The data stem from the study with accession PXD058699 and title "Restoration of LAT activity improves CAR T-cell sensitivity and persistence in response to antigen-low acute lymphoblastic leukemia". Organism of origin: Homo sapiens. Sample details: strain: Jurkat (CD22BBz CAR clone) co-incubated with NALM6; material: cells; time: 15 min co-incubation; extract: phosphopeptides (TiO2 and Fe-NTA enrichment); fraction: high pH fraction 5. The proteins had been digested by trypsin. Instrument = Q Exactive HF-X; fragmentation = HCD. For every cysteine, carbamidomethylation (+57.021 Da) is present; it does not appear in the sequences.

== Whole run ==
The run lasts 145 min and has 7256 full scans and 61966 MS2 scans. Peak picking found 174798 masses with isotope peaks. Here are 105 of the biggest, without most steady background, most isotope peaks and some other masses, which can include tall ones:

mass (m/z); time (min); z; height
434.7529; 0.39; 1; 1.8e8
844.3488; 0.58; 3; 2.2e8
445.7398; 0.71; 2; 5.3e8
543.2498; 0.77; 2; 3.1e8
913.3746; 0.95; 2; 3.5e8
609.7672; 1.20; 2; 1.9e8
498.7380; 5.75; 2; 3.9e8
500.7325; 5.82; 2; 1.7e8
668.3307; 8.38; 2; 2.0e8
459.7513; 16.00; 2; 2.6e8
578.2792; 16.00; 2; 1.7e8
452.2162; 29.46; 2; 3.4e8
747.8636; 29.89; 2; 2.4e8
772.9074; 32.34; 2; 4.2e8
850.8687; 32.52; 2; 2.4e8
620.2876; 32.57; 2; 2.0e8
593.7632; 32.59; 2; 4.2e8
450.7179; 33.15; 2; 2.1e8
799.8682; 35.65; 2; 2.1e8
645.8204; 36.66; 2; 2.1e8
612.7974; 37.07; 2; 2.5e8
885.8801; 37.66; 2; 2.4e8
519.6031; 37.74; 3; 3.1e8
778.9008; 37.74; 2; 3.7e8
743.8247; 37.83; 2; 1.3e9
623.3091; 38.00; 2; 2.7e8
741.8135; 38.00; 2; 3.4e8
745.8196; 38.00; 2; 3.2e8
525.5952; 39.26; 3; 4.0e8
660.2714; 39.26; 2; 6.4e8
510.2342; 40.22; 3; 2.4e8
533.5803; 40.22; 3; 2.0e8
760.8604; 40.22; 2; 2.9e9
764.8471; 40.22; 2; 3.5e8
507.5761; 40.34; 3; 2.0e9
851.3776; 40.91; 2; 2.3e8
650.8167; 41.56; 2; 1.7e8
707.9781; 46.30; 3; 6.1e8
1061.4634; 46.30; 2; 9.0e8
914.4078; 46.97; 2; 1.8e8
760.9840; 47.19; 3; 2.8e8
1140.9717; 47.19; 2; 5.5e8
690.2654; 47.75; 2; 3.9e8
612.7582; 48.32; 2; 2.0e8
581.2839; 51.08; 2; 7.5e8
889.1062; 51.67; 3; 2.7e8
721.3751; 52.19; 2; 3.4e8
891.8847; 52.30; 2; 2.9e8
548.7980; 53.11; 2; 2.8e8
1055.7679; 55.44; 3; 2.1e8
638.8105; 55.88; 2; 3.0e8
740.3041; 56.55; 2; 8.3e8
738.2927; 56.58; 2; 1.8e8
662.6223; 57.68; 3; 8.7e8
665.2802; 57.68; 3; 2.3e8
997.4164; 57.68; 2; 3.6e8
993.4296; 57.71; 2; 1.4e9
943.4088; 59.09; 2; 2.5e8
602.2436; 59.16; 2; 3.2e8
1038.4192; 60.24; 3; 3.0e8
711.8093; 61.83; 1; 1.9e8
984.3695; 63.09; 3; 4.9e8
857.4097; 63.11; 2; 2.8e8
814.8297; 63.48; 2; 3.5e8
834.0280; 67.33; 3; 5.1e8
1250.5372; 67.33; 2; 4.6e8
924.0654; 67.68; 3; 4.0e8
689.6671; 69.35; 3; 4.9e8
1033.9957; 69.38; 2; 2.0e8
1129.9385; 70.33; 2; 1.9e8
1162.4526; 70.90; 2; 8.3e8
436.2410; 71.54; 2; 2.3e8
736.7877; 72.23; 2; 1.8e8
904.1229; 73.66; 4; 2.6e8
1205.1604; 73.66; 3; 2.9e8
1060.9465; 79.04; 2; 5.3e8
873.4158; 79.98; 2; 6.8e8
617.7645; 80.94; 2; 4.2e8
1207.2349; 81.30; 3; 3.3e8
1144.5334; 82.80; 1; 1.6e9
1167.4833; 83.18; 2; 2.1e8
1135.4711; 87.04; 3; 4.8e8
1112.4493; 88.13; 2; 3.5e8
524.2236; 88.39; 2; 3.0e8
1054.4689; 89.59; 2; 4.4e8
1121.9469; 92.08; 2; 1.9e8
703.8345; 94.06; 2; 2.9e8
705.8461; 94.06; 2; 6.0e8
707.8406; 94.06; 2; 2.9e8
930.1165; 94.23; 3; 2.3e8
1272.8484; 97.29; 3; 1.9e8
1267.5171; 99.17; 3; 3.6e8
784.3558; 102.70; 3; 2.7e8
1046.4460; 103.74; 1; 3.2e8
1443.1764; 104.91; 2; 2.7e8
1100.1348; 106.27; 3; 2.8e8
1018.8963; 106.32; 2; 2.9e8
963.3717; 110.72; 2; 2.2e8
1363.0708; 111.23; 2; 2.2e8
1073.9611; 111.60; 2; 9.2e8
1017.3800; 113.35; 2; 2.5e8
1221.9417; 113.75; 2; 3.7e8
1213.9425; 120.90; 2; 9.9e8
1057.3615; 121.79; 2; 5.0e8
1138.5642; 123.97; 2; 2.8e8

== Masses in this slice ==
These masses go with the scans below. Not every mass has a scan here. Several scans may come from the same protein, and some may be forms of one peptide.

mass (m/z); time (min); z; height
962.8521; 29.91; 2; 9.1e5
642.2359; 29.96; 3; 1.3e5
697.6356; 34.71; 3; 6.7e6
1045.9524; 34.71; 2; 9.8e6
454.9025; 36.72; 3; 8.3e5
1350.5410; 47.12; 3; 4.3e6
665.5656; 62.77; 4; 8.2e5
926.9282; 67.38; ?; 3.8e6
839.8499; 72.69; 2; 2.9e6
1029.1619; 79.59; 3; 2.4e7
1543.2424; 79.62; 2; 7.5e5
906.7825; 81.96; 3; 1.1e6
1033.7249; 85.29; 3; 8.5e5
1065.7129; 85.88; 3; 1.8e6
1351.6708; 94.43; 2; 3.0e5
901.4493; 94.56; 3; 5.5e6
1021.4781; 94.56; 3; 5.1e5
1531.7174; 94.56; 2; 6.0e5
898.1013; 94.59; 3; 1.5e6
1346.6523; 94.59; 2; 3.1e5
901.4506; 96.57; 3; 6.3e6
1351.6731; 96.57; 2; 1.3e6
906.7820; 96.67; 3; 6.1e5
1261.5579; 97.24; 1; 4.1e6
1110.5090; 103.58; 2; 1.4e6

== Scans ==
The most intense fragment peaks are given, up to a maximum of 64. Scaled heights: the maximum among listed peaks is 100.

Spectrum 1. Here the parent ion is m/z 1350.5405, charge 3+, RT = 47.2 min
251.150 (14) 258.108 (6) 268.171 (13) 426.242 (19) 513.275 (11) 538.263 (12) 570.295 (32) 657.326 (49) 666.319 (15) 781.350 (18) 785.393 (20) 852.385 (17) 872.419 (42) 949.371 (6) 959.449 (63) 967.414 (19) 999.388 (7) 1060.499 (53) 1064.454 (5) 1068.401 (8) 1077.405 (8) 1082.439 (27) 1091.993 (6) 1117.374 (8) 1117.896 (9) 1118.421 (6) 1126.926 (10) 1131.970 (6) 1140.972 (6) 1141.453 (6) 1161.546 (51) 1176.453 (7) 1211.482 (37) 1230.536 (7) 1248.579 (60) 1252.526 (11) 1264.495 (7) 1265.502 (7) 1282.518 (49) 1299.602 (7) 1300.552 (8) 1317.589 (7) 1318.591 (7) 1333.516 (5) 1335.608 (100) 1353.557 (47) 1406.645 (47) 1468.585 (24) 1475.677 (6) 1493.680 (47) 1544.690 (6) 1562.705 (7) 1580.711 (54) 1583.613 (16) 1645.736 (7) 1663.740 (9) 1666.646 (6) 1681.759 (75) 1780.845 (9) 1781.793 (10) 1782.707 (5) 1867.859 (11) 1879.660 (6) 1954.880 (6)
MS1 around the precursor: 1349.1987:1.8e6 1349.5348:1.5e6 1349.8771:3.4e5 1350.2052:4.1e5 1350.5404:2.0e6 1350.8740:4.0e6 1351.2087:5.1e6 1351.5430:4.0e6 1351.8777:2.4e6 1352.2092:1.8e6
Matched peaks:
- y2 +SR[+6.0201], 268.17
- y4 +GT, 426.24
- y5 +S, 513.28
- y6 +G, 570.30
- y7 +S, 657.33
- y8 +Q, 785.39
- y9 +S, 872.42
- y10 +S, 959.45
- y11 +T, 1060.50
- y12 +T, 1161.55
- y13 +S, 1248.58
- y14 +S, 1335.61
- y15 +A, 1406.65
- y16 +S, 1493.68
- y17 +S, 1580.71
- y18 +T, 1681.76
- y20 +SV, 1867.86
- b2 +LH, 251.15
- b5 +SAE, 538.26
- b6 +Q, 666.32
- b7 +D, 781.35
- b8 +A, 852.39
- b9 +D, 967.41
- b10 +D, 1082.44
- b11 +E, 1211.48
- b12 +A, 1282.52
- b13 +A, 1353.56
- b14 +D, 1468.59
- b15 +D, 1583.61
- y14-H2O, 1317.59
- y14-NH3, 1318.59
- y16-H2O, 1475.68
- y17-H2O, 1562.71
- y18-H2O, 1663.74
- b12-NH3, 1265.50
- b16-H2O, 1666.65
- b19-H2O²⁺, 999.39
- internal EQ, 258.11
Best hit: LHSAEQDADDEAADDTDDTS[+79.9663]SVTSSASSTTSSQSGSGTSR[+6.0201], weak; LHSAEQDADDEAADDTDDT[+79.9663]SSVTSSASSTTSSQSGSGTSR[+6.0201], very weak; LHSAEQDADDEAADDT[+79.9663]DDTSSVTSSASSTTSSQSGSGTSR[+6.0201], very weak; LHSAEQDADDEAADDTDDTSS[+79.9663]VTSSASSTTSSQSGSGTSR[+6.0201], very weak

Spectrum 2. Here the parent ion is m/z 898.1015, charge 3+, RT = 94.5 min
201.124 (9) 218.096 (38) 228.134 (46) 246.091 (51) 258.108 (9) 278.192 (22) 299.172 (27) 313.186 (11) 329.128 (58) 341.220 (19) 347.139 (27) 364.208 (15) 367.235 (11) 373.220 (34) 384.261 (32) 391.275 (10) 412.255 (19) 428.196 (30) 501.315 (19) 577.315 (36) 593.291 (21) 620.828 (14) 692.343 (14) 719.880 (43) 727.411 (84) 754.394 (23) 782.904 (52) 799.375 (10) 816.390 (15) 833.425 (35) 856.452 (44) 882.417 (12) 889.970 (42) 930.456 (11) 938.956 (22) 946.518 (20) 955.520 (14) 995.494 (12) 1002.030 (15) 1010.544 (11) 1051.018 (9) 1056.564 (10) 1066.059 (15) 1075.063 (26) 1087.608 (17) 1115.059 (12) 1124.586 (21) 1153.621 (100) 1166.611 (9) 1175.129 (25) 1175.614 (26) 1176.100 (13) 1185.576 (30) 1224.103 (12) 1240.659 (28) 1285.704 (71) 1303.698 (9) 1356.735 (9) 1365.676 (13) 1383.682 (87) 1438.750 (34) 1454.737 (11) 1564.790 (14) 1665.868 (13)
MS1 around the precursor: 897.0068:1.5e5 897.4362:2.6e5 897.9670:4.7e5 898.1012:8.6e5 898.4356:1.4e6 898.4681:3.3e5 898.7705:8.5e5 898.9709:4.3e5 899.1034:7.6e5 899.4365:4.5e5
Matched peaks:
- y3 +PTR, 373.22
- y4 +K, 501.32
- y6 +PE, 727.41
- y6²⁺, 364.21
- y7 +E, 856.45
- y8 +V, 955.52
- y9 +T, 1056.56
- y10 +P, 1153.62
- y10²⁺, 577.32
- y11 +S, 1240.66
- y11²⁺, 620.83
- y13 +PT, 1438.75
- y13²⁺, 719.88
- y16²⁺ +TGS[+79.9663], 882.42
- y17²⁺ +L, 938.96
- y18²⁺ +L, 995.49
- y22²⁺, 1224.10
- b2 +NM, 246.09
- b3 +T, 347.14
- b7, 816.39
- y14-H3PO4²⁺, 754.39
- y15-H3PO4, 1564.79
- y15-H3PO4²⁺, 782.90
- y16-H3PO4²⁺, 833.43
- y17-H3PO4²⁺, 889.97
- y18-H3PO4²⁺, 946.52
- y19-H3PO4²⁺, 1010.54
- y19-NH3²⁺, 1051.02
- y20-H3PO4²⁺, 1075.06
- y21-H3PO4²⁺, 1124.59
- y22-H3PO4²⁺, 1175.13
- b3-H2O, 329.13
- b4-H2O, 428.20
- b7-NH3, 799.38
- a2, 218.10
- internal TV, 201.12
- internal EQ, 258.11
Best hit: NMTVEQLLTGS[+79.9663]PTSPTVEPEKPTR, very strong

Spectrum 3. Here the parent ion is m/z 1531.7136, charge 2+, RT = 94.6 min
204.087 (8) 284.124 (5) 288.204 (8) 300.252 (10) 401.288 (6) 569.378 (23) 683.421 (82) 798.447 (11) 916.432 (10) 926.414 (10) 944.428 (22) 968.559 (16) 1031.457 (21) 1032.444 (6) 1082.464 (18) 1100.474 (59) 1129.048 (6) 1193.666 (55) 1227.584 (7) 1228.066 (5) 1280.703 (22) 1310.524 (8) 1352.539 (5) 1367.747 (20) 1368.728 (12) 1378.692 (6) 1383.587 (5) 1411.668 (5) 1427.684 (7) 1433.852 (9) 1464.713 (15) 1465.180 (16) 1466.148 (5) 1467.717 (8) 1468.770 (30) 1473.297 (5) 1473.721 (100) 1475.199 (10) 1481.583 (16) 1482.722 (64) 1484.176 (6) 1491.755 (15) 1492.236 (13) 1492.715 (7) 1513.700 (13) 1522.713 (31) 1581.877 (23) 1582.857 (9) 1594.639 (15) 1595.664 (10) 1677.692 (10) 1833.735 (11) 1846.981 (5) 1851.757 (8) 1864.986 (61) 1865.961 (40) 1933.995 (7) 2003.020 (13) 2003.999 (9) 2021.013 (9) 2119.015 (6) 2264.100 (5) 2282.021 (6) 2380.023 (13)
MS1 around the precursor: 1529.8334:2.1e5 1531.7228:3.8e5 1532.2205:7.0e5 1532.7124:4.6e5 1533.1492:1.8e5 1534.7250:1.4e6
Matched peaks:
- y2 +LR, 288.20
- y3 +L, 401.29
- y5 +PA, 569.38
- y6 +N, 683.42
- y7 +D, 798.45
- y9 +GL, 968.56
- y11 +PQ, 1193.67
- y12 +S, 1280.70
- y13 +S, 1367.75
- y14 +T, 1468.77
- y15 +I, 1581.88
- y18 +PGE, 1864.99
- y20 +SS[+79.9663], 2119.02
- y27²⁺, 1427.68
- b9, 944.43
- b10 +S, 1031.46
- b13 +S[+79.9663]PG, 1352.54
- b14 +E, 1481.58
- b15 +I, 1594.64
- b23, 2380.02
- y18-H2O, 1846.98
- y19-H3PO4, 1934.00
- y20-H3PO4, 2021.01
- y23-NH3²⁺, 1227.58
- y27-H3PO4²⁺, 1378.69
- b9-H2O, 926.41
- b11-H3PO4, 1100.47
- b14-H3PO4, 1383.59
- b16-H2O, 1677.69
- b18-H2O, 1851.76
- b23-H3PO4, 2282.02
- a9, 916.43
- prec-H3PO4²⁺, 1482.72
- prec-H2O²⁺, 1522.71
- internal PGE, 284.12
Best hit: [-17.0265]-QPPGTQQSHSS[+79.9663]PGEITSSPQGLDNPALLR, very strong

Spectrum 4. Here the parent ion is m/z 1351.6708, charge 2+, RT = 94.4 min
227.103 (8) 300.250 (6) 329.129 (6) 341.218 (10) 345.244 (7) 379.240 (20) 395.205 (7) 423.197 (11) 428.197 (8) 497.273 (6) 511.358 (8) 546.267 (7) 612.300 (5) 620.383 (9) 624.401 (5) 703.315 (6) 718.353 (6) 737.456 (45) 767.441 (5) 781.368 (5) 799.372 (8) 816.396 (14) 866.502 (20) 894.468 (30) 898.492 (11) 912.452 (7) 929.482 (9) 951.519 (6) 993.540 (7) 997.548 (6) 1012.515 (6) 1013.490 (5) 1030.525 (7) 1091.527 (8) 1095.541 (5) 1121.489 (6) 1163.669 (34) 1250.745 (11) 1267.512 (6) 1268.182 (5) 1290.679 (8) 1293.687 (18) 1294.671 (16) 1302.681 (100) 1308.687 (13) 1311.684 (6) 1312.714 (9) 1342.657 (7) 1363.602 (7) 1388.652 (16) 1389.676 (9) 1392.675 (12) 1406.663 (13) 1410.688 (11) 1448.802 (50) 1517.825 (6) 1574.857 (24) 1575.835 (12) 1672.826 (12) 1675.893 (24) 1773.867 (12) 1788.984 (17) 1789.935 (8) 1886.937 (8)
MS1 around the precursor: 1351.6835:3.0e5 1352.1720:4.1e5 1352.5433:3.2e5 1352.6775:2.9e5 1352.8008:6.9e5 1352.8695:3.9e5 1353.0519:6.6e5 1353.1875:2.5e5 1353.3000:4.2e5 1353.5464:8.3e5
Compared with scan 2, the neutral mass is about 10.04 Da heavier. Shared peaks include that scan's b7. Moved by the same mass: scan 2's y4 to 511.36, y6 to 737.46, y7 to 866.50, y10 to 1163.67, y13 to 1448.80.
Matched peaks:
- y3 +PTR[+6.0201], 379.24
- y4 +K[+4.0251], 511.36
- y6 +PE, 737.46
- y7 +E, 866.50
- y10 +PTV, 1163.67
- y13 +PTS, 1448.80
- y15 +GS[+79.9663], 1672.83
- y16 +T, 1773.87
- y17 +L, 1886.94
- b6, 703.32
- b7 +L, 816.40
- b8 +L, 929.48
- b9 +T, 1030.53
- y14-H3PO4, 1517.83
- y15-H3PO4, 1574.86
- y16-H3PO4, 1675.89
- y17-H3PO4, 1788.98
- b3-H2O, 329.13
- b4-H2O, 428.20
- b7-NH3, 799.37
- b8-NH3, 912.45
- b9-H2O, 1012.52
- b9-NH3, 1013.49
- prec-H3PO4²⁺, 1302.68
- prec-H2O²⁺, 1342.66
- internal EP, 227.10
Best hit: NMTVEQLLTGS[+79.9663]PTSPTVEPEK[+4.0251]PTR[+6.0201], strong

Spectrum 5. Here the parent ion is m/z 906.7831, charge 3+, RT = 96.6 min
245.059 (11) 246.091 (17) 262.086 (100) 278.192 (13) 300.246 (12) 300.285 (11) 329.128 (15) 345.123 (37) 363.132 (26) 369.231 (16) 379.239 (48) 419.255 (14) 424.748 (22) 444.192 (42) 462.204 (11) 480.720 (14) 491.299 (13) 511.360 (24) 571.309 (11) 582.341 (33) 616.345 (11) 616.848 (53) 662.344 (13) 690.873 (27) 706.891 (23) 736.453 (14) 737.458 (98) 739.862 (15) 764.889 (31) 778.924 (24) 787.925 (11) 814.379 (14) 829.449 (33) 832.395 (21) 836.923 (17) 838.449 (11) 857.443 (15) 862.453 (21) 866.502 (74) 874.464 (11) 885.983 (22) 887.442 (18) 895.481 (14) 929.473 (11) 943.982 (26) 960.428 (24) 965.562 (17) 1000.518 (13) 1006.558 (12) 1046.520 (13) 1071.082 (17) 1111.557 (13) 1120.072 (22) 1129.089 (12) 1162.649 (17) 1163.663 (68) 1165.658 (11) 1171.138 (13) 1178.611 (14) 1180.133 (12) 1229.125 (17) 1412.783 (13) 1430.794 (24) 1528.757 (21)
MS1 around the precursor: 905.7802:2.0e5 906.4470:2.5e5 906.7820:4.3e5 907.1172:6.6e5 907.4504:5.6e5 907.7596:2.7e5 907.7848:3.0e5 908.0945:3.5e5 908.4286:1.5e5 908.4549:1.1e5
Against scan 4, the neutral mass is about 16.00 Da heavier. The peaks in common include that scan's y3, y4, y6, y7 and y10. Shifted by that mass: that scan's b7 to 832.40, b9 to 1046.52.
Matched peaks:
- y3 +PTR[+6.0201], 379.24
- y4 +K[+4.0251], 511.36
- y6 +PE, 737.46
- y6²⁺, 369.23
- y7 +E, 866.50
- y8 +V, 965.56
- y10 +PT, 1163.66
- y10²⁺, 582.34
- y13 +PTS[+79.9663], 1528.76
- y13²⁺, 764.89
- y15²⁺ +GS, 836.92
- y16²⁺ +T, 887.44
- y17²⁺ +L, 943.98
- y18²⁺ +L, 1000.52
- y20²⁺ +EQ, 1129.09
- y21²⁺ +V, 1178.61
- y22²⁺ +T, 1229.13
- b2 +NM[+15.9949], 262.09
- b3 +T, 363.13
- b4 +V, 462.20
- b7 +EQL, 832.40
- b9 +LT, 1046.52
- y7-H2O²⁺, 424.75
- y11-H3PO4²⁺, 616.85
- y13-H3PO4, 1430.79
- y15-H3PO4²⁺, 787.93
- y16-H3PO4²⁺, 838.45
- y20-H2O²⁺, 1120.07
- y22-H3PO4²⁺, 1180.13
- b2-NH3, 245.06
- b3-H2O, 345.12
- b4-H2O, 444.19
- b7-H2O, 814.38
Best hit: NM[+15.9949]TVEQLLTGSPTS[+79.9663]PTVEPEK[+4.0251]PTR[+6.0201], strong

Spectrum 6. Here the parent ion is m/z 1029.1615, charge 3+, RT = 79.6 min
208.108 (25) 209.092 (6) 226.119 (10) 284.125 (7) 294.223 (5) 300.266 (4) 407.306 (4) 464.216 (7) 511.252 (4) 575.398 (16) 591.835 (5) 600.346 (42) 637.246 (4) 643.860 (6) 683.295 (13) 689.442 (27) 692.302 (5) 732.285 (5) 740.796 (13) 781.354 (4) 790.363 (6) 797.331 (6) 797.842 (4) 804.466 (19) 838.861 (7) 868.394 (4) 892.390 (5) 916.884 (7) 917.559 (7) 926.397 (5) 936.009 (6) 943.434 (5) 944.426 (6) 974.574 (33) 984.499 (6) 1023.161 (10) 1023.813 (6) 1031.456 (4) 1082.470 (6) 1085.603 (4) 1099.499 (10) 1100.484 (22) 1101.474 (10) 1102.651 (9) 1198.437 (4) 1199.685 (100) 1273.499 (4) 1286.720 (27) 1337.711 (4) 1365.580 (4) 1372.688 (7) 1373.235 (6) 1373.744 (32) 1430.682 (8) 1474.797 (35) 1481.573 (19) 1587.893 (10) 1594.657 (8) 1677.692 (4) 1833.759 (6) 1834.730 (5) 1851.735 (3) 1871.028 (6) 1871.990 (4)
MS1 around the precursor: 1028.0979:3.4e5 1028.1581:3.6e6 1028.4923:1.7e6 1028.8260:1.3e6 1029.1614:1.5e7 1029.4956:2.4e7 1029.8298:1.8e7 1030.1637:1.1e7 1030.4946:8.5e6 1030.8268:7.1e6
Matched peaks:
- y2 +LR[+6.0201], 294.22
- y3 +L, 407.31
- y5 +PA, 575.40
- y6 +N, 689.44
- y7 +D, 804.47
- y8 +L, 917.56
- y9 +G, 974.57
- y11 +PQ, 1199.69
- y11²⁺, 600.35
- y12 +S, 1286.72
- y12²⁺, 643.86
- y13 +S, 1373.74
- y14 +T, 1474.80
- y15 +I, 1587.89
- y18²⁺ +PGE, 936.01
- y27²⁺, 1430.68
- b2 +QP, 226.12
- y10-NH3, 1085.60
- y11-NH3²⁺, 591.84
- b2-H2O, 208.11
- b2-NH3, 209.09
- b5-NH3, 464.22
- b9-H2O, 943.43
- b9-NH3, 944.43
- b10-NH3, 1031.46
- b11-NH3, 1198.44
- b14-NH3, 1481.57
- b14-H2O²⁺, 740.80
- b15-NH3, 1594.66
- b15-H2O²⁺, 797.33
- b15-NH3²⁺, 797.84
- prec-H2O³⁺, 1023.16
- internal PGE, 284.13
- internal PQGLD, 511.25
Best hit: QPPGTQQSHSS[+79.9663]PGEITSSPQGLDNPALLR[+6.0201], strong

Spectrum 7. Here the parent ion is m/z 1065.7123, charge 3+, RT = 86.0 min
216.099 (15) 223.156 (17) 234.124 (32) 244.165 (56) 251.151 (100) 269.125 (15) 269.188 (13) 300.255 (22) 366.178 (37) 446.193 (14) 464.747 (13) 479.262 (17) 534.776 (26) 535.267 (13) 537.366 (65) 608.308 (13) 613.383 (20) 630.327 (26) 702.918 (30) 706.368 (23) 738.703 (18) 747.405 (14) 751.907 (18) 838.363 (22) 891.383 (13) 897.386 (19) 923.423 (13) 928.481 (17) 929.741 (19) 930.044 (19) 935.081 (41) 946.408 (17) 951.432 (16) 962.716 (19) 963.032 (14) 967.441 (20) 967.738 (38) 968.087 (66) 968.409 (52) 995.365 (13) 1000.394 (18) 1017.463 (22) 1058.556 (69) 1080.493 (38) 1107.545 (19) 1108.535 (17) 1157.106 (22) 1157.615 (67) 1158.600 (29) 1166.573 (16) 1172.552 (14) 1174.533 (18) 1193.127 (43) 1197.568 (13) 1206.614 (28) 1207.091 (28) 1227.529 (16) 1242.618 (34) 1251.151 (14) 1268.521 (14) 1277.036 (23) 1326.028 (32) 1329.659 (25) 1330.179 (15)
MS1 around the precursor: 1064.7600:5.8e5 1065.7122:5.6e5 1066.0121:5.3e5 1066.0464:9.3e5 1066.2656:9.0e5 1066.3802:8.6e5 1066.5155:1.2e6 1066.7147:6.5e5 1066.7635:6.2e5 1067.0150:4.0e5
Matched peaks:
- y2 +PK, 244.17
- y6, 613.38
- y9 +GEE, 928.48
- y9²⁺, 464.75
- b2 +IH, 251.15
- b3 +D, 366.18
- b4 +L, 479.26
- b5 +E, 608.31
- b7 +DD, 838.36
- b8 +L, 951.43
- b9 +E, 1080.49
- b10 +M[+15.9949], 1227.53
- y11-H3PO4²⁺, 534.78
- a2, 223.16
Best hit: IHDLEDDLEM[+15.9949]S[+79.9663]S[+79.9663]DAS[+79.9663]DAS[+79.9663]GEEGGRVPK, moderate

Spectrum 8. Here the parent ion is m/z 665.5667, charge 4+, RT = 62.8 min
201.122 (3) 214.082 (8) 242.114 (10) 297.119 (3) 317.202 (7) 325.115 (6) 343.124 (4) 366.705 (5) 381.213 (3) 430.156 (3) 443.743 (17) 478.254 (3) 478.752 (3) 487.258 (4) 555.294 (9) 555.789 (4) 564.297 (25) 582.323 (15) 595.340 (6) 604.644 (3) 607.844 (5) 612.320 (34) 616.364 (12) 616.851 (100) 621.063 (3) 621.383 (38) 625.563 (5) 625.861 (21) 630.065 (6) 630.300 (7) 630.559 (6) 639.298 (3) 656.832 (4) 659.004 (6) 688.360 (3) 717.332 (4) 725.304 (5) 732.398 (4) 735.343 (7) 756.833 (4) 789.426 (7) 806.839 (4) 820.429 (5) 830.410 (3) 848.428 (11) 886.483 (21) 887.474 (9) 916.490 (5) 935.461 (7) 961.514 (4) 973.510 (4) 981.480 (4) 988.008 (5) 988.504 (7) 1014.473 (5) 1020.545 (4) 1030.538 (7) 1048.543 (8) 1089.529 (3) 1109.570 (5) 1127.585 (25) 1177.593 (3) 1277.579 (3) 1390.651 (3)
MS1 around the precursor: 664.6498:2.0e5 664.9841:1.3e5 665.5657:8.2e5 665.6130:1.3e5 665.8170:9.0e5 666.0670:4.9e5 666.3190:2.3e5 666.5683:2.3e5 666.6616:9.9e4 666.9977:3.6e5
Matched peaks:
- y3 +YAK, 381.21
- y5 +TI, 595.34
- y6 +H, 732.40
- y6²⁺, 366.71
- y7 +G, 789.43
- y8 +P, 886.48
- y8²⁺, 443.74
- y9 +S, 973.51
- y9²⁺, 487.26
- y10 +G, 1030.54
- y11 +P, 1127.59
- y11²⁺, 564.30
- y18³⁺, 604.64
- y19²⁺ +Y, 988.01
- y19³⁺, 659.00
- y2-NH3, 201.12
- y9-H2O²⁺, 478.25
- y9-NH3²⁺, 478.75
- y11-H2O, 1109.57
- y11-H2O²⁺, 555.29
- y11-NH3²⁺, 555.79
- y12-NH3²⁺, 612.32
- b15-NH3²⁺, 806.84
- internal PGS, 242.11
- y19²⁺ M+1, 988.50
Best hit: TSSES[+79.9663]IYSRPGSSIPGSPGHTIYAK, very weak; TS[+79.9663]SESIYSRPGSSIPGSPGHTIYAK, very weak; TSS[+79.9663]ESIYSRPGSSIPGSPGHTIYAK, very weak; T[+79.9663]SSESIYSRPGSSIPGSPGHTIYAK, very weak

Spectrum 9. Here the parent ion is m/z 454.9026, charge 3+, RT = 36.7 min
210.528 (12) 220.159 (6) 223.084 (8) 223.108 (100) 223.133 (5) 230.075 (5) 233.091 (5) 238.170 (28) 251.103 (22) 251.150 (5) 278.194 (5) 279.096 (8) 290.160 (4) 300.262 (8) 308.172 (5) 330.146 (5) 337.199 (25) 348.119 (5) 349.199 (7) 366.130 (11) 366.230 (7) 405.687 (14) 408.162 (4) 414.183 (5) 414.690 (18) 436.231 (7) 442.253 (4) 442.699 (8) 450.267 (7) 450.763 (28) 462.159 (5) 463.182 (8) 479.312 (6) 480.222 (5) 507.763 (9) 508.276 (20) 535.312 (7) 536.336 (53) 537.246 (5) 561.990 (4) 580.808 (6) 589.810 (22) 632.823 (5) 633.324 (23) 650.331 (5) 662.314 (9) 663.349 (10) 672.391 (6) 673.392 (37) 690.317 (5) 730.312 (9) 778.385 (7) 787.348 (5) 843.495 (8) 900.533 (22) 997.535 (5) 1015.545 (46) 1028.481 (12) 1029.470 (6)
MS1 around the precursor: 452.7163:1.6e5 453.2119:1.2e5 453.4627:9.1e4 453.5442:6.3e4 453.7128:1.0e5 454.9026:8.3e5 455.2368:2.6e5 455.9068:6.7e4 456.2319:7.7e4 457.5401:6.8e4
Matched peaks: none
Best hit: not identified

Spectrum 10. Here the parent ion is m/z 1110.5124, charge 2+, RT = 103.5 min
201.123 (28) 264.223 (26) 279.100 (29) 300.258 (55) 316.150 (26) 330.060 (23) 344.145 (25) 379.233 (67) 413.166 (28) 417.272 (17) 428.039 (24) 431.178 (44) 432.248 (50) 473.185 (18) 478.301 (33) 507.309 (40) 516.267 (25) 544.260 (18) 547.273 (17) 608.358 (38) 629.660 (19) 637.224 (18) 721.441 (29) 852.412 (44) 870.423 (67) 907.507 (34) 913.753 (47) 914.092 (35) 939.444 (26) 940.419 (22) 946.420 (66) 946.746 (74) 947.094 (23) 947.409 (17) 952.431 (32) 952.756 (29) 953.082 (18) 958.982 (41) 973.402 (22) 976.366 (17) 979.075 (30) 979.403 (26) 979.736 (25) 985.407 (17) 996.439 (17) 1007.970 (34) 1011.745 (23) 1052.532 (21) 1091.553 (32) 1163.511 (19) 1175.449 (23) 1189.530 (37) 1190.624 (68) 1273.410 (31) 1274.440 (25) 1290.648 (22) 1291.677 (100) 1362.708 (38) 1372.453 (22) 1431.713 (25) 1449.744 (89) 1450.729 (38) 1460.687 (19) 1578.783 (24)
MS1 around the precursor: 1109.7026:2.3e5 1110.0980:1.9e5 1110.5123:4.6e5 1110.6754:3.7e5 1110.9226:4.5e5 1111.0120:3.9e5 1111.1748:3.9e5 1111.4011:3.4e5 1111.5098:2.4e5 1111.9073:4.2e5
Matched peaks:
- y2 +LK[+4.0251], 264.22
- y5 +GAD, 507.31
- y6 +T, 608.36
- y7 +L, 721.44
- y9 +GE, 907.51
- y11 +S[+79.9663]D, 1189.53
- y14 +ATV, 1460.69
- b2 +SL, 201.12
- b3 +D, 316.15
- b4 +D, 431.18
- b5 +L, 544.26
- y11-H3PO4, 1091.55
- y12-H3PO4, 1190.62
- y13-H3PO4, 1291.68
- y14-H3PO4, 1362.71
- y15-H3PO4, 1449.74
- y16-H3PO4, 1578.78
- b4-H2O, 413.17
- a5, 516.27
- internal LDD, 344.15
Best hit: SLDDLESATVS[+79.9663]DGELTGADLK[+4.0251], very strong

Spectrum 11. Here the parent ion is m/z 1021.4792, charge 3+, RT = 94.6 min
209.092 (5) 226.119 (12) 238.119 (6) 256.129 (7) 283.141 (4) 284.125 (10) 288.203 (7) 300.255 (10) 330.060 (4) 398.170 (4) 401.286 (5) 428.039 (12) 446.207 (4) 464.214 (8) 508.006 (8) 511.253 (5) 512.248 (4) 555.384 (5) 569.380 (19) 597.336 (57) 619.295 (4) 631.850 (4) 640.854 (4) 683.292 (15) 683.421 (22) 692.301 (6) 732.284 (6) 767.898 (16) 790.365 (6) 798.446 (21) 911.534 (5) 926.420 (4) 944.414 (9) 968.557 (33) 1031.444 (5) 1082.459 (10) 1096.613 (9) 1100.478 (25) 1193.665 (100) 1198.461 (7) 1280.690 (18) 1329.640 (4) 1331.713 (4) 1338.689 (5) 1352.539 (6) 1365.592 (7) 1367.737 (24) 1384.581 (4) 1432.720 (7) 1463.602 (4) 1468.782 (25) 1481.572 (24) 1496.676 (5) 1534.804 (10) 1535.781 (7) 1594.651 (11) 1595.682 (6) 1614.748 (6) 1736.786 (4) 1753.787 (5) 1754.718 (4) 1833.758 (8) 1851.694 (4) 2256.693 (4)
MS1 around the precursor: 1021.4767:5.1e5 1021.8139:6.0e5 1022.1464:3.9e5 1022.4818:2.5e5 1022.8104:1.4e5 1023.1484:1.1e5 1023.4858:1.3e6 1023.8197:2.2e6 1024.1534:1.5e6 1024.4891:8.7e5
Same neutral mass as scan 3, in a different charge state and at about the same time. The peaks in common include scan 3's y5, y6, y7, y9, y11, y12, y13 and y14.
Matched peaks:
- y2 +LR, 288.20
- y3 +L, 401.29
- y5 +PA, 569.38
- y6 +N, 683.42
- y7 +D, 798.45
- y8 +L, 911.53
- y9 +G, 968.56
- y10 +Q, 1096.61
- y11 +P, 1193.67
- y11²⁺, 597.34
- y12 +S, 1280.69
- y12²⁺, 640.85
- y13 +S, 1367.74
- y14 +T, 1468.78
- b2 +[-17.0265]-QP, 209.09
- b5 +PGT, 464.21
- b9, 944.41
- b10 +S, 1031.44
- b11 +S[+79.9663], 1198.46
- b13 +PG, 1352.54
- b14 +E, 1481.57
- b15 +I, 1594.65
- y12-H2O²⁺, 631.85
- b5-H2O, 446.21
- b9-H2O, 926.42
- b11-H3PO4, 1100.48
- b14-H3PO4²⁺, 692.30
- b14-H2O²⁺, 732.28
- b15-H3PO4, 1496.68
- internal PQ, 226.12
- internal PGT-H2O, 238.12
- internal PGT, 256.13
- internal PQG, 283.14
- internal PGE, 284.13
- internal DNPA, 398.17
- internal PQGLD, 511.25
- internal PGTQQ, 512.25
Best hit: [-17.0265]-QPPGTQQSHSS[+79.9663]PGEITSSPQGLDNPALLR, strong; [-17.0265]-QPPGTQQSHS[+79.9663]SPGEITSSPQGLDNPALLR, very weak

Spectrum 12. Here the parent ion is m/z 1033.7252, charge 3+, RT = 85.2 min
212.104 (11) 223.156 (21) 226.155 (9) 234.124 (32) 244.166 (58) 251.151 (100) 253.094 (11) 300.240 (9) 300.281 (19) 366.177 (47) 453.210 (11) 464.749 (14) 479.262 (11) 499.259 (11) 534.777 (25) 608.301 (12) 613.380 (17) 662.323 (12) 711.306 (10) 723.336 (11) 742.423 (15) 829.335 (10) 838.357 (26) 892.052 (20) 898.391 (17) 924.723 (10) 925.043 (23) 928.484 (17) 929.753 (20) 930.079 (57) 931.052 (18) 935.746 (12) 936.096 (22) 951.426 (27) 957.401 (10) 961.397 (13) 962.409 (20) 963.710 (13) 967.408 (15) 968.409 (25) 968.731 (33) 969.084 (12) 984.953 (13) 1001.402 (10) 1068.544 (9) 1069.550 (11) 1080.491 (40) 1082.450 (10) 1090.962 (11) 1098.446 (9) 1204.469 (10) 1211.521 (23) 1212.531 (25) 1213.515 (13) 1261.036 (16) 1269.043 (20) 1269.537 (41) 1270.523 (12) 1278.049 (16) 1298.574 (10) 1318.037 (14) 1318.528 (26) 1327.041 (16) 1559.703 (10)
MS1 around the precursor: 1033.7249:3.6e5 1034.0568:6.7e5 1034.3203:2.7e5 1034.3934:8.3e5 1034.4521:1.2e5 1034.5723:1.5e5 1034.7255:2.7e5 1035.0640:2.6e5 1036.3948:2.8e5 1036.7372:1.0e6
Matched peaks:
- y2 +PK, 244.17
- y6, 613.38
- y7 +E, 742.42
- y9 +GE, 928.48
- y9²⁺, 464.75
- b2 +IH, 251.15
- b3 +D, 366.18
- b4 +L, 479.26
- b5 +E, 608.30
- b6 +D, 723.34
- b7 +D, 838.36
- b9 +LE, 1080.49
- b10 +M, 1211.52
- b11 +S, 1298.57
- y2-H2O, 226.16
- y10-H3PO4²⁺, 499.26
- y11-H3PO4, 1068.54
- y11-H3PO4²⁺, 534.78
- y14-H3PO4²⁺, 711.31
- y24-H3PO4²⁺, 1318.53
- a2, 223.16
- internal HD, 253.09
- y11-H3PO4 M+1, 1069.55
- b10 M+1, 1212.53
Best hit: IHDLEDDLEMSS[+79.9663]DAS[+79.9663]DAS[+79.9663]GEEGGRVPK, moderate; IHDLEDDLEMS[+79.9663]SDAS[+79.9663]DAS[+79.9663]GEEGGRVPK, very weak

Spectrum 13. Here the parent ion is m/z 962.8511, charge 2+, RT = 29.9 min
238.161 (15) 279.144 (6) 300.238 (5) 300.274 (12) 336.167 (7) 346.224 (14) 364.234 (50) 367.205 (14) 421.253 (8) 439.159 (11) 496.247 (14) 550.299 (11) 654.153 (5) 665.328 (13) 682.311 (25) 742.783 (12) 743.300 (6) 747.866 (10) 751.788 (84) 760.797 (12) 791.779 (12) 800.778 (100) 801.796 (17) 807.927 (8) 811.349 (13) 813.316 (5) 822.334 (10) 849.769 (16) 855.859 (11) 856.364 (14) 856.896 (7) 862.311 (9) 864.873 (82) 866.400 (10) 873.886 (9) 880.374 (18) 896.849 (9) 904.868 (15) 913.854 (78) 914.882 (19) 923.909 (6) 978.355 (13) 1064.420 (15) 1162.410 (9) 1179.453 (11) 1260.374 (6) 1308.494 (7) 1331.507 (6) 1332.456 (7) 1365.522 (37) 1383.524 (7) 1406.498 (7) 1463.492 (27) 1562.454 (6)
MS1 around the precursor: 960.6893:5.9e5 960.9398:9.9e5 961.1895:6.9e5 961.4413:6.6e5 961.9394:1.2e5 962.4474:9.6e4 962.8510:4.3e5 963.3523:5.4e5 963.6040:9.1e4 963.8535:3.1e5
Matched peaks:
- y2 +GR[+6.0201], 238.16
- y3 +E, 367.21
- y4 +E, 496.25
- y6 +GE, 682.31
- y7 +E, 811.35
- y8 +S[+79.9663], 978.36
- y10 +S[+79.9663]D, 1260.37
- y14²⁺, 849.77
- b3 +LIH, 364.23
- b4 +G, 421.25
- b5 +E, 550.30
- b6 +D, 665.33
- y8-H3PO4, 880.37
- y10-H3PO4, 1162.41
- y13-H3PO4, 1463.49
- y14-H3PO4²⁺, 800.78
- b3-H2O, 346.22
- prec-H3PO4²⁺, 913.85
- internal HGED, 439.16
Best hit: LIHGEDS[+79.9663]DS[+79.9663]EGEEEGR[+6.0201], very strong

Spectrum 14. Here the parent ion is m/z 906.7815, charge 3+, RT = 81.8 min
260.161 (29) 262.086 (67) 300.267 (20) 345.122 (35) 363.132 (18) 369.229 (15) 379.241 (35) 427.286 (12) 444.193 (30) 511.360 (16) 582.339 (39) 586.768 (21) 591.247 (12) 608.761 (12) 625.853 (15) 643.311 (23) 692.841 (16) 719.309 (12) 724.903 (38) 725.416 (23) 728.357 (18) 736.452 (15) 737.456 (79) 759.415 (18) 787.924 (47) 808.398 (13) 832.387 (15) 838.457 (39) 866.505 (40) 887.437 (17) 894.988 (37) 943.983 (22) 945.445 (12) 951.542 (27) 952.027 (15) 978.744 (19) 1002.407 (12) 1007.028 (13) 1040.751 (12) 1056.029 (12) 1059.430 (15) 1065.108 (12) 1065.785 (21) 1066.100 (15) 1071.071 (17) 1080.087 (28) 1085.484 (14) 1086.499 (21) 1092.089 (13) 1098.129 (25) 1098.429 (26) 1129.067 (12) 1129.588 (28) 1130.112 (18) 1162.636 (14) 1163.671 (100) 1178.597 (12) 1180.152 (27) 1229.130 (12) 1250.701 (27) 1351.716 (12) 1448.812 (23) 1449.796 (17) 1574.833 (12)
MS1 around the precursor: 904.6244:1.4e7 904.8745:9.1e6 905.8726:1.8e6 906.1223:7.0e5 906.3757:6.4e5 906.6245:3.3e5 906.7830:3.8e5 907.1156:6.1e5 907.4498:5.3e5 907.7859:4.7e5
Same precursor as scan 5, but 15 min earlier. A modification may sit on another residue here, which would move the fragments between the two sites. The peaks in common include that scan's y7, y10, y10²⁺, y16²⁺, y17²⁺, y20²⁺, y21²⁺ and y22²⁺.
Matched peaks:
- y3 +PTR[+6.0201], 379.24
- y4 +K[+4.0251], 511.36
- y6 +PE, 737.46
- y6²⁺, 369.23
- y7 +E, 866.51
- y10 +PTV, 1163.67
- y10²⁺, 582.34
- y11 +S, 1250.70
- y11²⁺, 625.85
- y13 +PT, 1448.81
- y13²⁺, 724.90
- y14²⁺ +S[+79.9663], 808.40
- y16²⁺ +TG, 887.44
- y17²⁺ +L, 943.98
- y20²⁺ +EQL, 1129.07
- y21²⁺ +V, 1178.60
- y22²⁺ +T, 1229.13
- b2 +NM[+15.9949], 262.09
- b3 +T, 363.13
- b5 +VE, 591.25
- b6 +Q, 719.31
- b7 +L, 832.39
- y14-H3PO4²⁺, 759.42
- y15-H3PO4, 1574.83
- y15-H3PO4²⁺, 787.92
- y16-H3PO4²⁺, 838.46
- y17-H3PO4²⁺, 894.99
- y18-H3PO4²⁺, 951.54
- y19-NH3²⁺, 1056.03
- y20-H3PO4²⁺, 1080.09
- y22-H3PO4²⁺, 1180.15
- b3-H2O, 345.12
- b4-H2O, 444.19
- b10-NH3, 1086.50
Best hit: NM[+15.9949]TVEQLLTGS[+79.9663]PTSPTVEPEK[+4.0251]PTR[+6.0201], very strong

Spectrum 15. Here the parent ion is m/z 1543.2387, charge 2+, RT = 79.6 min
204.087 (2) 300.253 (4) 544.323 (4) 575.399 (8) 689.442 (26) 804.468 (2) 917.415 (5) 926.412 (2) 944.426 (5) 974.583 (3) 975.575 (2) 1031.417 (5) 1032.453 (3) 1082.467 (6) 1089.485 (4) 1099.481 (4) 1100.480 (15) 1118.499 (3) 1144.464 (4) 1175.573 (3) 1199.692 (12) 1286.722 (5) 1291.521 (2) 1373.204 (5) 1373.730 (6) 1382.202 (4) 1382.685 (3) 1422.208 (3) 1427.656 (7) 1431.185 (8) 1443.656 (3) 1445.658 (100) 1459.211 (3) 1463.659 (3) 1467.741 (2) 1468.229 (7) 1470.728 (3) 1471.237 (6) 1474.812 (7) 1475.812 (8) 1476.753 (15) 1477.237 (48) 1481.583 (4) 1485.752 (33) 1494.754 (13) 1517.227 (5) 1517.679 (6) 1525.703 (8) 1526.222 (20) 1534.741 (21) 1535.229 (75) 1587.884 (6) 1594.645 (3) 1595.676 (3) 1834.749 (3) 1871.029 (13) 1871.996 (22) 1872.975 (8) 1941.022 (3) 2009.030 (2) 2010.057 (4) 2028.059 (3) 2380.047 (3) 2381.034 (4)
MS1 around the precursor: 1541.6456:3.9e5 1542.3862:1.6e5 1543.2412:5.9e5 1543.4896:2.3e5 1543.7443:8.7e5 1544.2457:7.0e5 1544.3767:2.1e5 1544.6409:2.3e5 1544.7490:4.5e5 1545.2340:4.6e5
The same neutral mass as scan 6, at another charge and at about the same time. The peaks in common include that scan's y6, y7, y9, y11, y12, y13, y14 and y15.
Matched peaks:
- y5, 575.40
- y6 +N, 689.44
- y7 +D, 804.47
- y9 +GL, 974.58
- y11 +PQ, 1199.69
- y12 +S, 1286.72
- y13 +S, 1373.73
- y14 +T, 1474.81
- y15 +I, 1587.88
- y18 +PGE, 1871.03
- b9-NH3, 944.43
- b14-NH3, 1481.58
- b15-NH3, 1594.65
- b23-NH3, 2380.05
- prec-NH3²⁺, 1534.74
- y14 M+1, 1475.81
- b23-NH3 M+1, 2381.03
Best hit: QPPGTQQSHSS[+79.9663]PGEITSSPQGLDNPALLR[+6.0201], weak; QPPGTQQSHS[+79.9663]SPGEITSSPQGLDNPALLR[+6.0201], very weak

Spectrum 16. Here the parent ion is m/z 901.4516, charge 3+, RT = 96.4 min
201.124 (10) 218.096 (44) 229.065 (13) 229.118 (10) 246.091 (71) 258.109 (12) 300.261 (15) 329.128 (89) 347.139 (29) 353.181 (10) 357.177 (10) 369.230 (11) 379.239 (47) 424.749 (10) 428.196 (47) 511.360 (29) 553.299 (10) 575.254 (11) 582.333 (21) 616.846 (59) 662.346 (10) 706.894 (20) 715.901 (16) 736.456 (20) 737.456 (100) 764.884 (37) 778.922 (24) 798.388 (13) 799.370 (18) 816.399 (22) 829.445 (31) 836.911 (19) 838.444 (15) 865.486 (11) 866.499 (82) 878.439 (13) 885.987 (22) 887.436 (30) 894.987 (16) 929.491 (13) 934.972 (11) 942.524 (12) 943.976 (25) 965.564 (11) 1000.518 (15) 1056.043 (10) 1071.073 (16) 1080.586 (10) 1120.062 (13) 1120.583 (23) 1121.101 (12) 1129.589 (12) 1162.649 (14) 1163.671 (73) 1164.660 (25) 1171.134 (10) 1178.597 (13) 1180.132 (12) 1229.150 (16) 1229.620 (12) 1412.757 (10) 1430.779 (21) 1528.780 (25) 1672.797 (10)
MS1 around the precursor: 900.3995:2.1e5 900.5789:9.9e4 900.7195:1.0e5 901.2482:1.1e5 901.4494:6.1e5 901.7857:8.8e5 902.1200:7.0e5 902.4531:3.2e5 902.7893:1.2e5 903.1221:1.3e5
The same neutral mass as scan 4, at another charge, but 2 min later. A modification may sit on another residue here, which would move the fragments between the two sites. The peaks in common include scan 4's b7, y3, y4, y6, y7, y10 and y15.
Matched peaks:
- y3 +PTR[+6.0201], 379.24
- y4 +K[+4.0251], 511.36
- y6 +PE, 737.46
- y6²⁺, 369.23
- y7 +E, 866.50
- y8 +V, 965.56
- y10 +PT, 1163.67
- y10²⁺, 582.33
- y13 +PTS[+79.9663], 1528.78
- y13²⁺, 764.88
- y15 +GS, 1672.80
- y15²⁺, 836.91
- y16²⁺ +T, 887.44
- y17²⁺ +L, 943.98
- y18²⁺ +L, 1000.52
- y21²⁺ +VEQ, 1178.60
- b2 +NM, 246.09
- b3 +T, 347.14
- b5 +VE, 575.25
- b7 +QL, 816.40
- y7-H2O²⁺, 424.75
- y11-H3PO4²⁺, 616.85
- y13-H3PO4, 1430.78
- y13-H3PO4²⁺, 715.90
- y16-H3PO4²⁺, 838.44
- y16-H2O²⁺, 878.44
- y17-H3PO4²⁺, 894.99
- y17-H2O²⁺, 934.97
- y19-NH3²⁺, 1056.04
- y20-H2O²⁺, 1120.06
- y22-H3PO4²⁺, 1180.13
- b2-NH3, 229.07
- b3-H2O, 329.13
- b4-H2O, 428.20
- b7-H2O, 798.39
- b7-NH3, 799.37
- a2, 218.10
- internal TV, 201.12
- internal VE, 229.12
- internal EQ, 258.11
- internal VEQ, 357.18
Best hit: NMTVEQLLTGSPTS[+79.9663]PTVEPEK[+4.0251]PTR[+6.0201], strong

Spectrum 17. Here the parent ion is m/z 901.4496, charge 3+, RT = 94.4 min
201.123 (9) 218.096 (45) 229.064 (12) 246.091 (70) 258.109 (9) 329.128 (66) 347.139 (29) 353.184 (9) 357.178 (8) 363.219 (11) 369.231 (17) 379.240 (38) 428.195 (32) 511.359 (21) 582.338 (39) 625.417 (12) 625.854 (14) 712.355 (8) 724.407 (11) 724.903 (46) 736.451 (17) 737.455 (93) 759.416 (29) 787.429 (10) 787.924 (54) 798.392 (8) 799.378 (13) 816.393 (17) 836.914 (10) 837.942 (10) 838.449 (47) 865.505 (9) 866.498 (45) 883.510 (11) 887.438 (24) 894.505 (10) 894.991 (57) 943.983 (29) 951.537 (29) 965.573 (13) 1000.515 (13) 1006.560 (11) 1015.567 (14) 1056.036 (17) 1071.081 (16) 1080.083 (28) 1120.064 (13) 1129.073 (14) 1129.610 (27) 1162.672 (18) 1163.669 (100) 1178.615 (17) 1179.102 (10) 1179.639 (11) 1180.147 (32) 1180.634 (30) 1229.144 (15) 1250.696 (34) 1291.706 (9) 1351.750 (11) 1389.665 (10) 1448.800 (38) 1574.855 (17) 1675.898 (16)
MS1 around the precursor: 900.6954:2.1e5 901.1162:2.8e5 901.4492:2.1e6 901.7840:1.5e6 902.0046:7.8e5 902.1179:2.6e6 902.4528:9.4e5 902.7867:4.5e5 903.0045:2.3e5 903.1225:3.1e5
The same neutral mass as scan 4, at another charge and at about the same time. Recurring here: that scan's b7, y3, y4, y6, y7, y10 and y13.
Matched peaks:
- y3 +PTR[+6.0201], 379.24
- y4 +K[+4.0251], 511.36
- y6 +PE, 737.46
- y6²⁺, 369.23
- y7 +E, 866.50
- y8 +V, 965.57
- y10 +PT, 1163.67
- y10²⁺, 582.34
- y11 +S, 1250.70
- y11²⁺, 625.85
- y12 +T, 1351.75
- y13 +P, 1448.80
- y13²⁺, 724.90
- y15²⁺ +GS[+79.9663], 836.91
- y16²⁺ +T, 887.44
- y17²⁺ +L, 943.98
- y18²⁺ +L, 1000.52
- y20²⁺ +EQ, 1129.07
- y21²⁺ +V, 1178.62
- b2 +NM, 246.09
- b3 +T, 347.14
- b7, 816.39
- y14-H3PO4²⁺, 759.42
- y15-H3PO4, 1574.86
- y15-H3PO4²⁺, 787.92
- y16-H3PO4, 1675.90
- y16-H3PO4²⁺, 838.45
- y17-H3PO4²⁺, 894.99
- y18-H3PO4²⁺, 951.54
- y19-H3PO4²⁺, 1015.57
- y19-NH3²⁺, 1056.04
- y20-H3PO4²⁺, 1080.08
- y20-H2O²⁺, 1120.06
- y21-H3PO4²⁺, 1129.61
- y22-H3PO4²⁺, 1180.15
- b2-NH3, 229.06
- b3-H2O, 329.13
- b4-H2O, 428.20
- a2, 218.10
- internal TV, 201.12
- internal EQ, 258.11
- internal VEQ, 357.18
Best hit: NMTVEQLLTGS[+79.9663]PTSPTVEPEK[+4.0251]PTR[+6.0201], very strong

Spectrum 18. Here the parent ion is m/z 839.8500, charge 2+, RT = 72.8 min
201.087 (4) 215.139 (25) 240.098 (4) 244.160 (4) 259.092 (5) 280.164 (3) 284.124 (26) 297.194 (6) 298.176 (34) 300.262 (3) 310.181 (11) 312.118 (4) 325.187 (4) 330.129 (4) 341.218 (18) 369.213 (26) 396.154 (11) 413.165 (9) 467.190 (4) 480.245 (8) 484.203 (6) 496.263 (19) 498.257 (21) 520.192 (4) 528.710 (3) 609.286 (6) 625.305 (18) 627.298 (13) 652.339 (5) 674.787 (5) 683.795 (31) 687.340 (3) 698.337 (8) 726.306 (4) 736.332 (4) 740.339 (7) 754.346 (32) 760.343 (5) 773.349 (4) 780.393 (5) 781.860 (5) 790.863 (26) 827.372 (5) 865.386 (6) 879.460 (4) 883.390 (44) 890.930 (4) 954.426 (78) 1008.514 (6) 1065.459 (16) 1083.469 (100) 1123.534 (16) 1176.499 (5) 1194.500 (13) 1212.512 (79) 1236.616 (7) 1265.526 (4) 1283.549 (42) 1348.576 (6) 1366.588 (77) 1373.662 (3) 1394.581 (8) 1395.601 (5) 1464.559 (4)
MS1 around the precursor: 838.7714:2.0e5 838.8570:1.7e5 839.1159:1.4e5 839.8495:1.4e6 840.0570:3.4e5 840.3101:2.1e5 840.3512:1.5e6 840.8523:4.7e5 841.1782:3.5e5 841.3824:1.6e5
Matched peaks:
- y2 +ER[+6.0201], 310.18
- y3 +W, 496.26
- y4 +E, 625.31
- y5 +E, 754.35
- y6 +E, 883.39
- y7 +A, 954.43
- y8 +E, 1083.47
- y9 +E, 1212.51
- y10 +A, 1283.55
- y11 +T[+79.9663], 1464.56
- b2 +TL, 215.14
- b3 +T[+79.9663], 396.15
- b4 +A, 467.19
- y5-H2O, 736.33
- y6-H2O, 865.39
- y8-H2O, 1065.46
- y9-H2O, 1194.50
- y11-H3PO4, 1366.59
- y11-H3PO4²⁺, 683.80
- y12-H3PO4²⁺, 740.34
- b3-H3PO4, 298.18
- b4-H3PO4, 369.21
- b5-H3PO4, 498.26
- b6-H3PO4, 627.30
- b7-H3PO4, 698.34
- b8-H3PO4, 827.37
- prec-H3PO4²⁺, 790.86
- internal AE, 201.09
- internal EE, 259.09
- internal AEE-H2O, 312.12
- internal AEE, 330.13
Best hit: TLT[+79.9663]AEEAEEEWER[+6.0201], very strong

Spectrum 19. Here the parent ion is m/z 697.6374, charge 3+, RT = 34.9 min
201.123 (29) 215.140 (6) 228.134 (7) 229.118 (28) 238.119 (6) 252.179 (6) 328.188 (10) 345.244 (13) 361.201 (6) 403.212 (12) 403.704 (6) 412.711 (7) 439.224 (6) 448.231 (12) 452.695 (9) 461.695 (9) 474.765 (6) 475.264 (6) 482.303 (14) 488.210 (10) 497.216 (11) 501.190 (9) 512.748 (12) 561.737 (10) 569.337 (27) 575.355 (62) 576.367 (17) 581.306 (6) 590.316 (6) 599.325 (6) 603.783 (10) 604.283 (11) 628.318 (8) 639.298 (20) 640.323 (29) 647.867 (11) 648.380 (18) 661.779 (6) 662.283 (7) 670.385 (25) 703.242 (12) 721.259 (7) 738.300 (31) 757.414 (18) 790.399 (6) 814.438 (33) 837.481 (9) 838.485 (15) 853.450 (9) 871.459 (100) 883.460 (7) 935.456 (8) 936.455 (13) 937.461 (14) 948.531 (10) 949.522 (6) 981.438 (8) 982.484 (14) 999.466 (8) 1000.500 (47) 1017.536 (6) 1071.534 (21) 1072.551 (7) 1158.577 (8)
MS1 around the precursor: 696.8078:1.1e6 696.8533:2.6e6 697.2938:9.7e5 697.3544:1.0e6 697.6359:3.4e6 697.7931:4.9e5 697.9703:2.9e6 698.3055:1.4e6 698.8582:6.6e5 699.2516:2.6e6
Matched peaks:
- y4, 482.30
- y5 +S, 569.34
- y6 +T, 670.39
- y7 +S, 757.41
- y8 +G, 814.44
- y9 +G, 871.46
- y10 +E, 1000.50
- y11 +A, 1071.53
- y12 +S, 1158.58
- y13²⁺ +P, 628.32
- b4, 501.19
- y9-H2O, 853.45
- y10-H2O, 982.48
- b4-H3PO4, 403.21
- b7-H3PO4, 738.30
- b9-H3PO4²⁺, 461.70
- b10-H3PO4²⁺, 497.22
- b11-H3PO4²⁺, 561.74
- b14-H3PO4²⁺, 662.28
- internal TL, 215.14
Best hit: GNS[+79.9663]R[+6.0201]PGT[+79.9663]PSAEGGSTSSTLR[+6.0201], very strong

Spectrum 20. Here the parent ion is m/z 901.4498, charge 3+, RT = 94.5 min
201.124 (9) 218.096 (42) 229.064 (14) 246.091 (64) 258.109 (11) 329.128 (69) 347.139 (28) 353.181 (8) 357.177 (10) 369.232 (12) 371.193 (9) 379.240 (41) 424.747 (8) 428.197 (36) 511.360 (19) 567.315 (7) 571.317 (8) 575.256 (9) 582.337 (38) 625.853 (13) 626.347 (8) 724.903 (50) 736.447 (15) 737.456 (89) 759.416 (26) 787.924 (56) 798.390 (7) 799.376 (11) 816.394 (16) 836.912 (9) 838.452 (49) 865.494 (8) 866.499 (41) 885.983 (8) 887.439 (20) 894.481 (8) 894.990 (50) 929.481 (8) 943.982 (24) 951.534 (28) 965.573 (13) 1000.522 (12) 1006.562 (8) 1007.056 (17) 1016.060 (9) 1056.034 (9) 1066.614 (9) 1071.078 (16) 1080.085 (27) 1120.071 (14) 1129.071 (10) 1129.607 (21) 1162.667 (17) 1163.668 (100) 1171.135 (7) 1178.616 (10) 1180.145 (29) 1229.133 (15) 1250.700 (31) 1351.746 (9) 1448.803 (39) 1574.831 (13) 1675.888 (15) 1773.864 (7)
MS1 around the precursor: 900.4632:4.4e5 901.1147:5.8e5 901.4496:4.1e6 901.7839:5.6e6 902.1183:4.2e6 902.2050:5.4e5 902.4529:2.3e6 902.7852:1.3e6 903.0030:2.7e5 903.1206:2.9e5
The same neutral mass as scan 4, at another charge and at about the same time. The peaks in common include scan 4's b8, y3, y4, y6, y7, y10, y13 and y16.
Matched peaks:
- y3 +PTR[+6.0201], 379.24
- y4 +K[+4.0251], 511.36
- y6 +PE, 737.46
- y6²⁺, 369.23
- y7 +E, 866.50
- y8 +V, 965.57
- y9 +T, 1066.61
- y10 +P, 1163.67
- y10²⁺, 582.34
- y11 +S, 1250.70
- y11²⁺, 625.85
- y12 +T, 1351.75
- y13 +P, 1448.80
- y13²⁺, 724.90
- y15²⁺ +GS[+79.9663], 836.91
- y16 +T, 1773.86
- y16²⁺, 887.44
- y17²⁺ +L, 943.98
- y18²⁺ +L, 1000.52
- y20²⁺ +EQ, 1129.07
- y21²⁺ +V, 1178.62
- y22²⁺ +T, 1229.13
- b2 +NM, 246.09
- b3 +T, 347.14
- b7, 816.39
- b8 +L, 929.48
- y7-H2O²⁺, 424.75
- y14-H3PO4²⁺, 759.42
- y15-H3PO4, 1574.83
- y15-H3PO4²⁺, 787.92
- y16-H3PO4, 1675.89
- y16-H3PO4²⁺, 838.45
- y17-H3PO4²⁺, 894.99
- y18-H3PO4²⁺, 951.53
- y19-NH3²⁺, 1056.03
- y20-H3PO4²⁺, 1080.09
- y20-H2O²⁺, 1120.07
- y22-H3PO4²⁺, 1180.15
- b2-NH3, 229.06
- b3-H2O, 329.13
- b4-H2O, 428.20
- b7-H2O, 798.39
- a2, 218.10
- internal TV, 201.12
- internal EQ, 258.11
- internal EQL-H2O, 353.18
- internal VEQ, 357.18
- internal EQL, 371.19
Best hit: NMTVEQLLTGS[+79.9663]PTSPTVEPEK[+4.0251]PTR[+6.0201], very strong

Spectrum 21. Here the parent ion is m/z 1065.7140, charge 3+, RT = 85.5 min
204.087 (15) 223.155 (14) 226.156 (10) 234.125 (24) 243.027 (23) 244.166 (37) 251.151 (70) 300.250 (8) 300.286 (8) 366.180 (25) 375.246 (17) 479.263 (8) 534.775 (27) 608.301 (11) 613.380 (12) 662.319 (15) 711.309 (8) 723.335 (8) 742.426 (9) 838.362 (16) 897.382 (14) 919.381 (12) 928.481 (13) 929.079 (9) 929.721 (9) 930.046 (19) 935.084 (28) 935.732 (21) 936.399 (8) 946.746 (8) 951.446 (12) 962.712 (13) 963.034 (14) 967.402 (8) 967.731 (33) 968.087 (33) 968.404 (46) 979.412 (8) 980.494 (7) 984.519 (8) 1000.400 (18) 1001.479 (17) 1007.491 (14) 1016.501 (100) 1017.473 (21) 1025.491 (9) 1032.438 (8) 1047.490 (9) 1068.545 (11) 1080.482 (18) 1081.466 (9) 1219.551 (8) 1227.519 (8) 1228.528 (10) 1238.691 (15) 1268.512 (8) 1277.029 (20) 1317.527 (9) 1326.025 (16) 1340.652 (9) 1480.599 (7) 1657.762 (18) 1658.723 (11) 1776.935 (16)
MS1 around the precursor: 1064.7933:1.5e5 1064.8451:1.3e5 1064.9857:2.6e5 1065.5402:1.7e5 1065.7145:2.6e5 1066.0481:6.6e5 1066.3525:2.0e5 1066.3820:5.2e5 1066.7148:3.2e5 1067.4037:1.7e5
Matched peaks:
- y2 +PK, 244.17
- y6, 613.38
- y7 +E, 742.43
- y9 +GE, 928.48
- b2 +IH, 251.15
- b3 +D, 366.18
- b4 +L, 479.26
- b5 +E, 608.30
- b6 +D, 723.34
- b7 +D, 838.36
- b8 +L, 951.45
- b9 +E, 1080.48
- b10 +M[+15.9949], 1227.52
- y2-H2O, 226.16
- y11-H3PO4, 1068.55
- y11-H3PO4²⁺, 534.78
- y14-H3PO4²⁺, 711.31
- a2, 223.16
- b10 M+1, 1228.53
Best hit: IHDLEDDLEM[+15.9949]S[+79.9663]S[+79.9663]DAS[+79.9663]DAS[+79.9663]GEEGGRVPK, strong

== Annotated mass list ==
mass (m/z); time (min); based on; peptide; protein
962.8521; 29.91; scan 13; LIHGEDS[+79.9663]DS[+79.9663]EGEEEGR[+6.0201]; UBE2O
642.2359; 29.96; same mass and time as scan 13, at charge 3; LIHGEDS[+79.9663]DS[+79.9663]EGEEEGR[+6.0201]; UBE2O
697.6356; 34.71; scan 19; GNS[+79.9663]R[+6.0201]PGT[+79.9663]PSAEGGSTSSTLR[+6.0201]; GTF2F1
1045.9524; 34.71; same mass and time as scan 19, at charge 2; GNS[+79.9663]R[+6.0201]PGT[+79.9663]PSAEGGSTSSTLR[+6.0201]; GTF2F1
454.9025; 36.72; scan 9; no label; -
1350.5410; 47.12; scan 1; LHSAEQDADDEAADDTDDTS[+79.9663]SVTSSASSTTSSQSGSGTSR[+6.0201] (site uncertain); UBE2O
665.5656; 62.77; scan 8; TSSES[+79.9663]IYSRPGSSIPGSPGHTIYAK (site uncertain); ABLIM1
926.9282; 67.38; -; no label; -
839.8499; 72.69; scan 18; TLT[+79.9663]AEEAEEEWER[+6.0201]; GTF2F1
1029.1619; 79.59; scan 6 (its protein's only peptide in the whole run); QPPGTQQSHSS[+79.9663]PGEITSSPQGLDNPALLR[+6.0201]; DDI2 (rests on one peptide)
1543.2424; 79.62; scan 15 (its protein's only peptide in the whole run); QPPGTQQSHSS[+79.9663]PGEITSSPQGLDNPALLR[+6.0201] (site uncertain); DDI2 (rests on one peptide)
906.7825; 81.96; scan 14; NM[+15.9949]TVEQLLTGS[+79.9663]PTSPTVEPEK[+4.0251]PTR[+6.0201]; UBE2O
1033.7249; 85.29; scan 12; IHDLEDDLEMSS[+79.9663]DAS[+79.9663]DAS[+79.9663]GEEGGRVPK (site uncertain); GTF2F1
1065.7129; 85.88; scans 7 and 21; IHDLEDDLEM[+15.9949]S[+79.9663]S[+79.9663]DAS[+79.9663]DAS[+79.9663]GEEGGRVPK; GTF2F1
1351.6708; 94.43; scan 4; NMTVEQLLTGS[+79.9663]PTSPTVEPEK[+4.0251]PTR[+6.0201]; UBE2O
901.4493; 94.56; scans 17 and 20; NMTVEQLLTGS[+79.9663]PTSPTVEPEK[+4.0251]PTR[+6.0201]; UBE2O
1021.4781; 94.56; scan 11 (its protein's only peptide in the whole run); [-17.0265]-QPPGTQQSHSS[+79.9663]PGEITSSPQGLDNPALLR (site uncertain); DDI2 (rests on one peptide)
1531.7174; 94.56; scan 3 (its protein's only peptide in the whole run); [-17.0265]-QPPGTQQSHSS[+79.9663]PGEITSSPQGLDNPALLR; DDI2 (rests on one peptide)
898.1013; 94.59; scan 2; NMTVEQLLTGS[+79.9663]PTSPTVEPEKPTR; UBE2O
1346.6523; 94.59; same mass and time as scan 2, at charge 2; NMTVEQLLTGS[+79.9663]PTSPTVEPEKPTR; UBE2O
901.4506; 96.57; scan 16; NMTVEQLLTGSPTS[+79.9663]PTVEPEK[+4.0251]PTR[+6.0201]; UBE2O
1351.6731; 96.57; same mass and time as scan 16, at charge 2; NMTVEQLLTGSPTS[+79.9663]PTVEPEK[+4.0251]PTR[+6.0201]; UBE2O
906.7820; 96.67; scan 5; NM[+15.9949]TVEQLLTGSPTS[+79.9663]PTVEPEK[+4.0251]PTR[+6.0201]; UBE2O
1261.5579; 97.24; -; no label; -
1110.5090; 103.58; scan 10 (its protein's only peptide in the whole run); SLDDLESATVS[+79.9663]DGELTGADLK[+4.0251]; RGS12 (rests on one peptide)

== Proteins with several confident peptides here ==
- Scans 1, 2, 4, 5, 13, 14, 16, 17 and 20: 3 peptides of (E3-independent) E2 ubiquitin-conjugating enzyme (UBE2O, Q9C0C9). These scans cover residues 81-96, 473-512 and 826-849 of its 1292 residues.
- Scans 12, 18, 19 and 21: 3 peptides of General transcription factor IIF subunit 1 (GTF2F1, P35269). These scans cover residues 154-166, 207-233 and 383-402 of its 517 residues. Scan 7 may belong here too.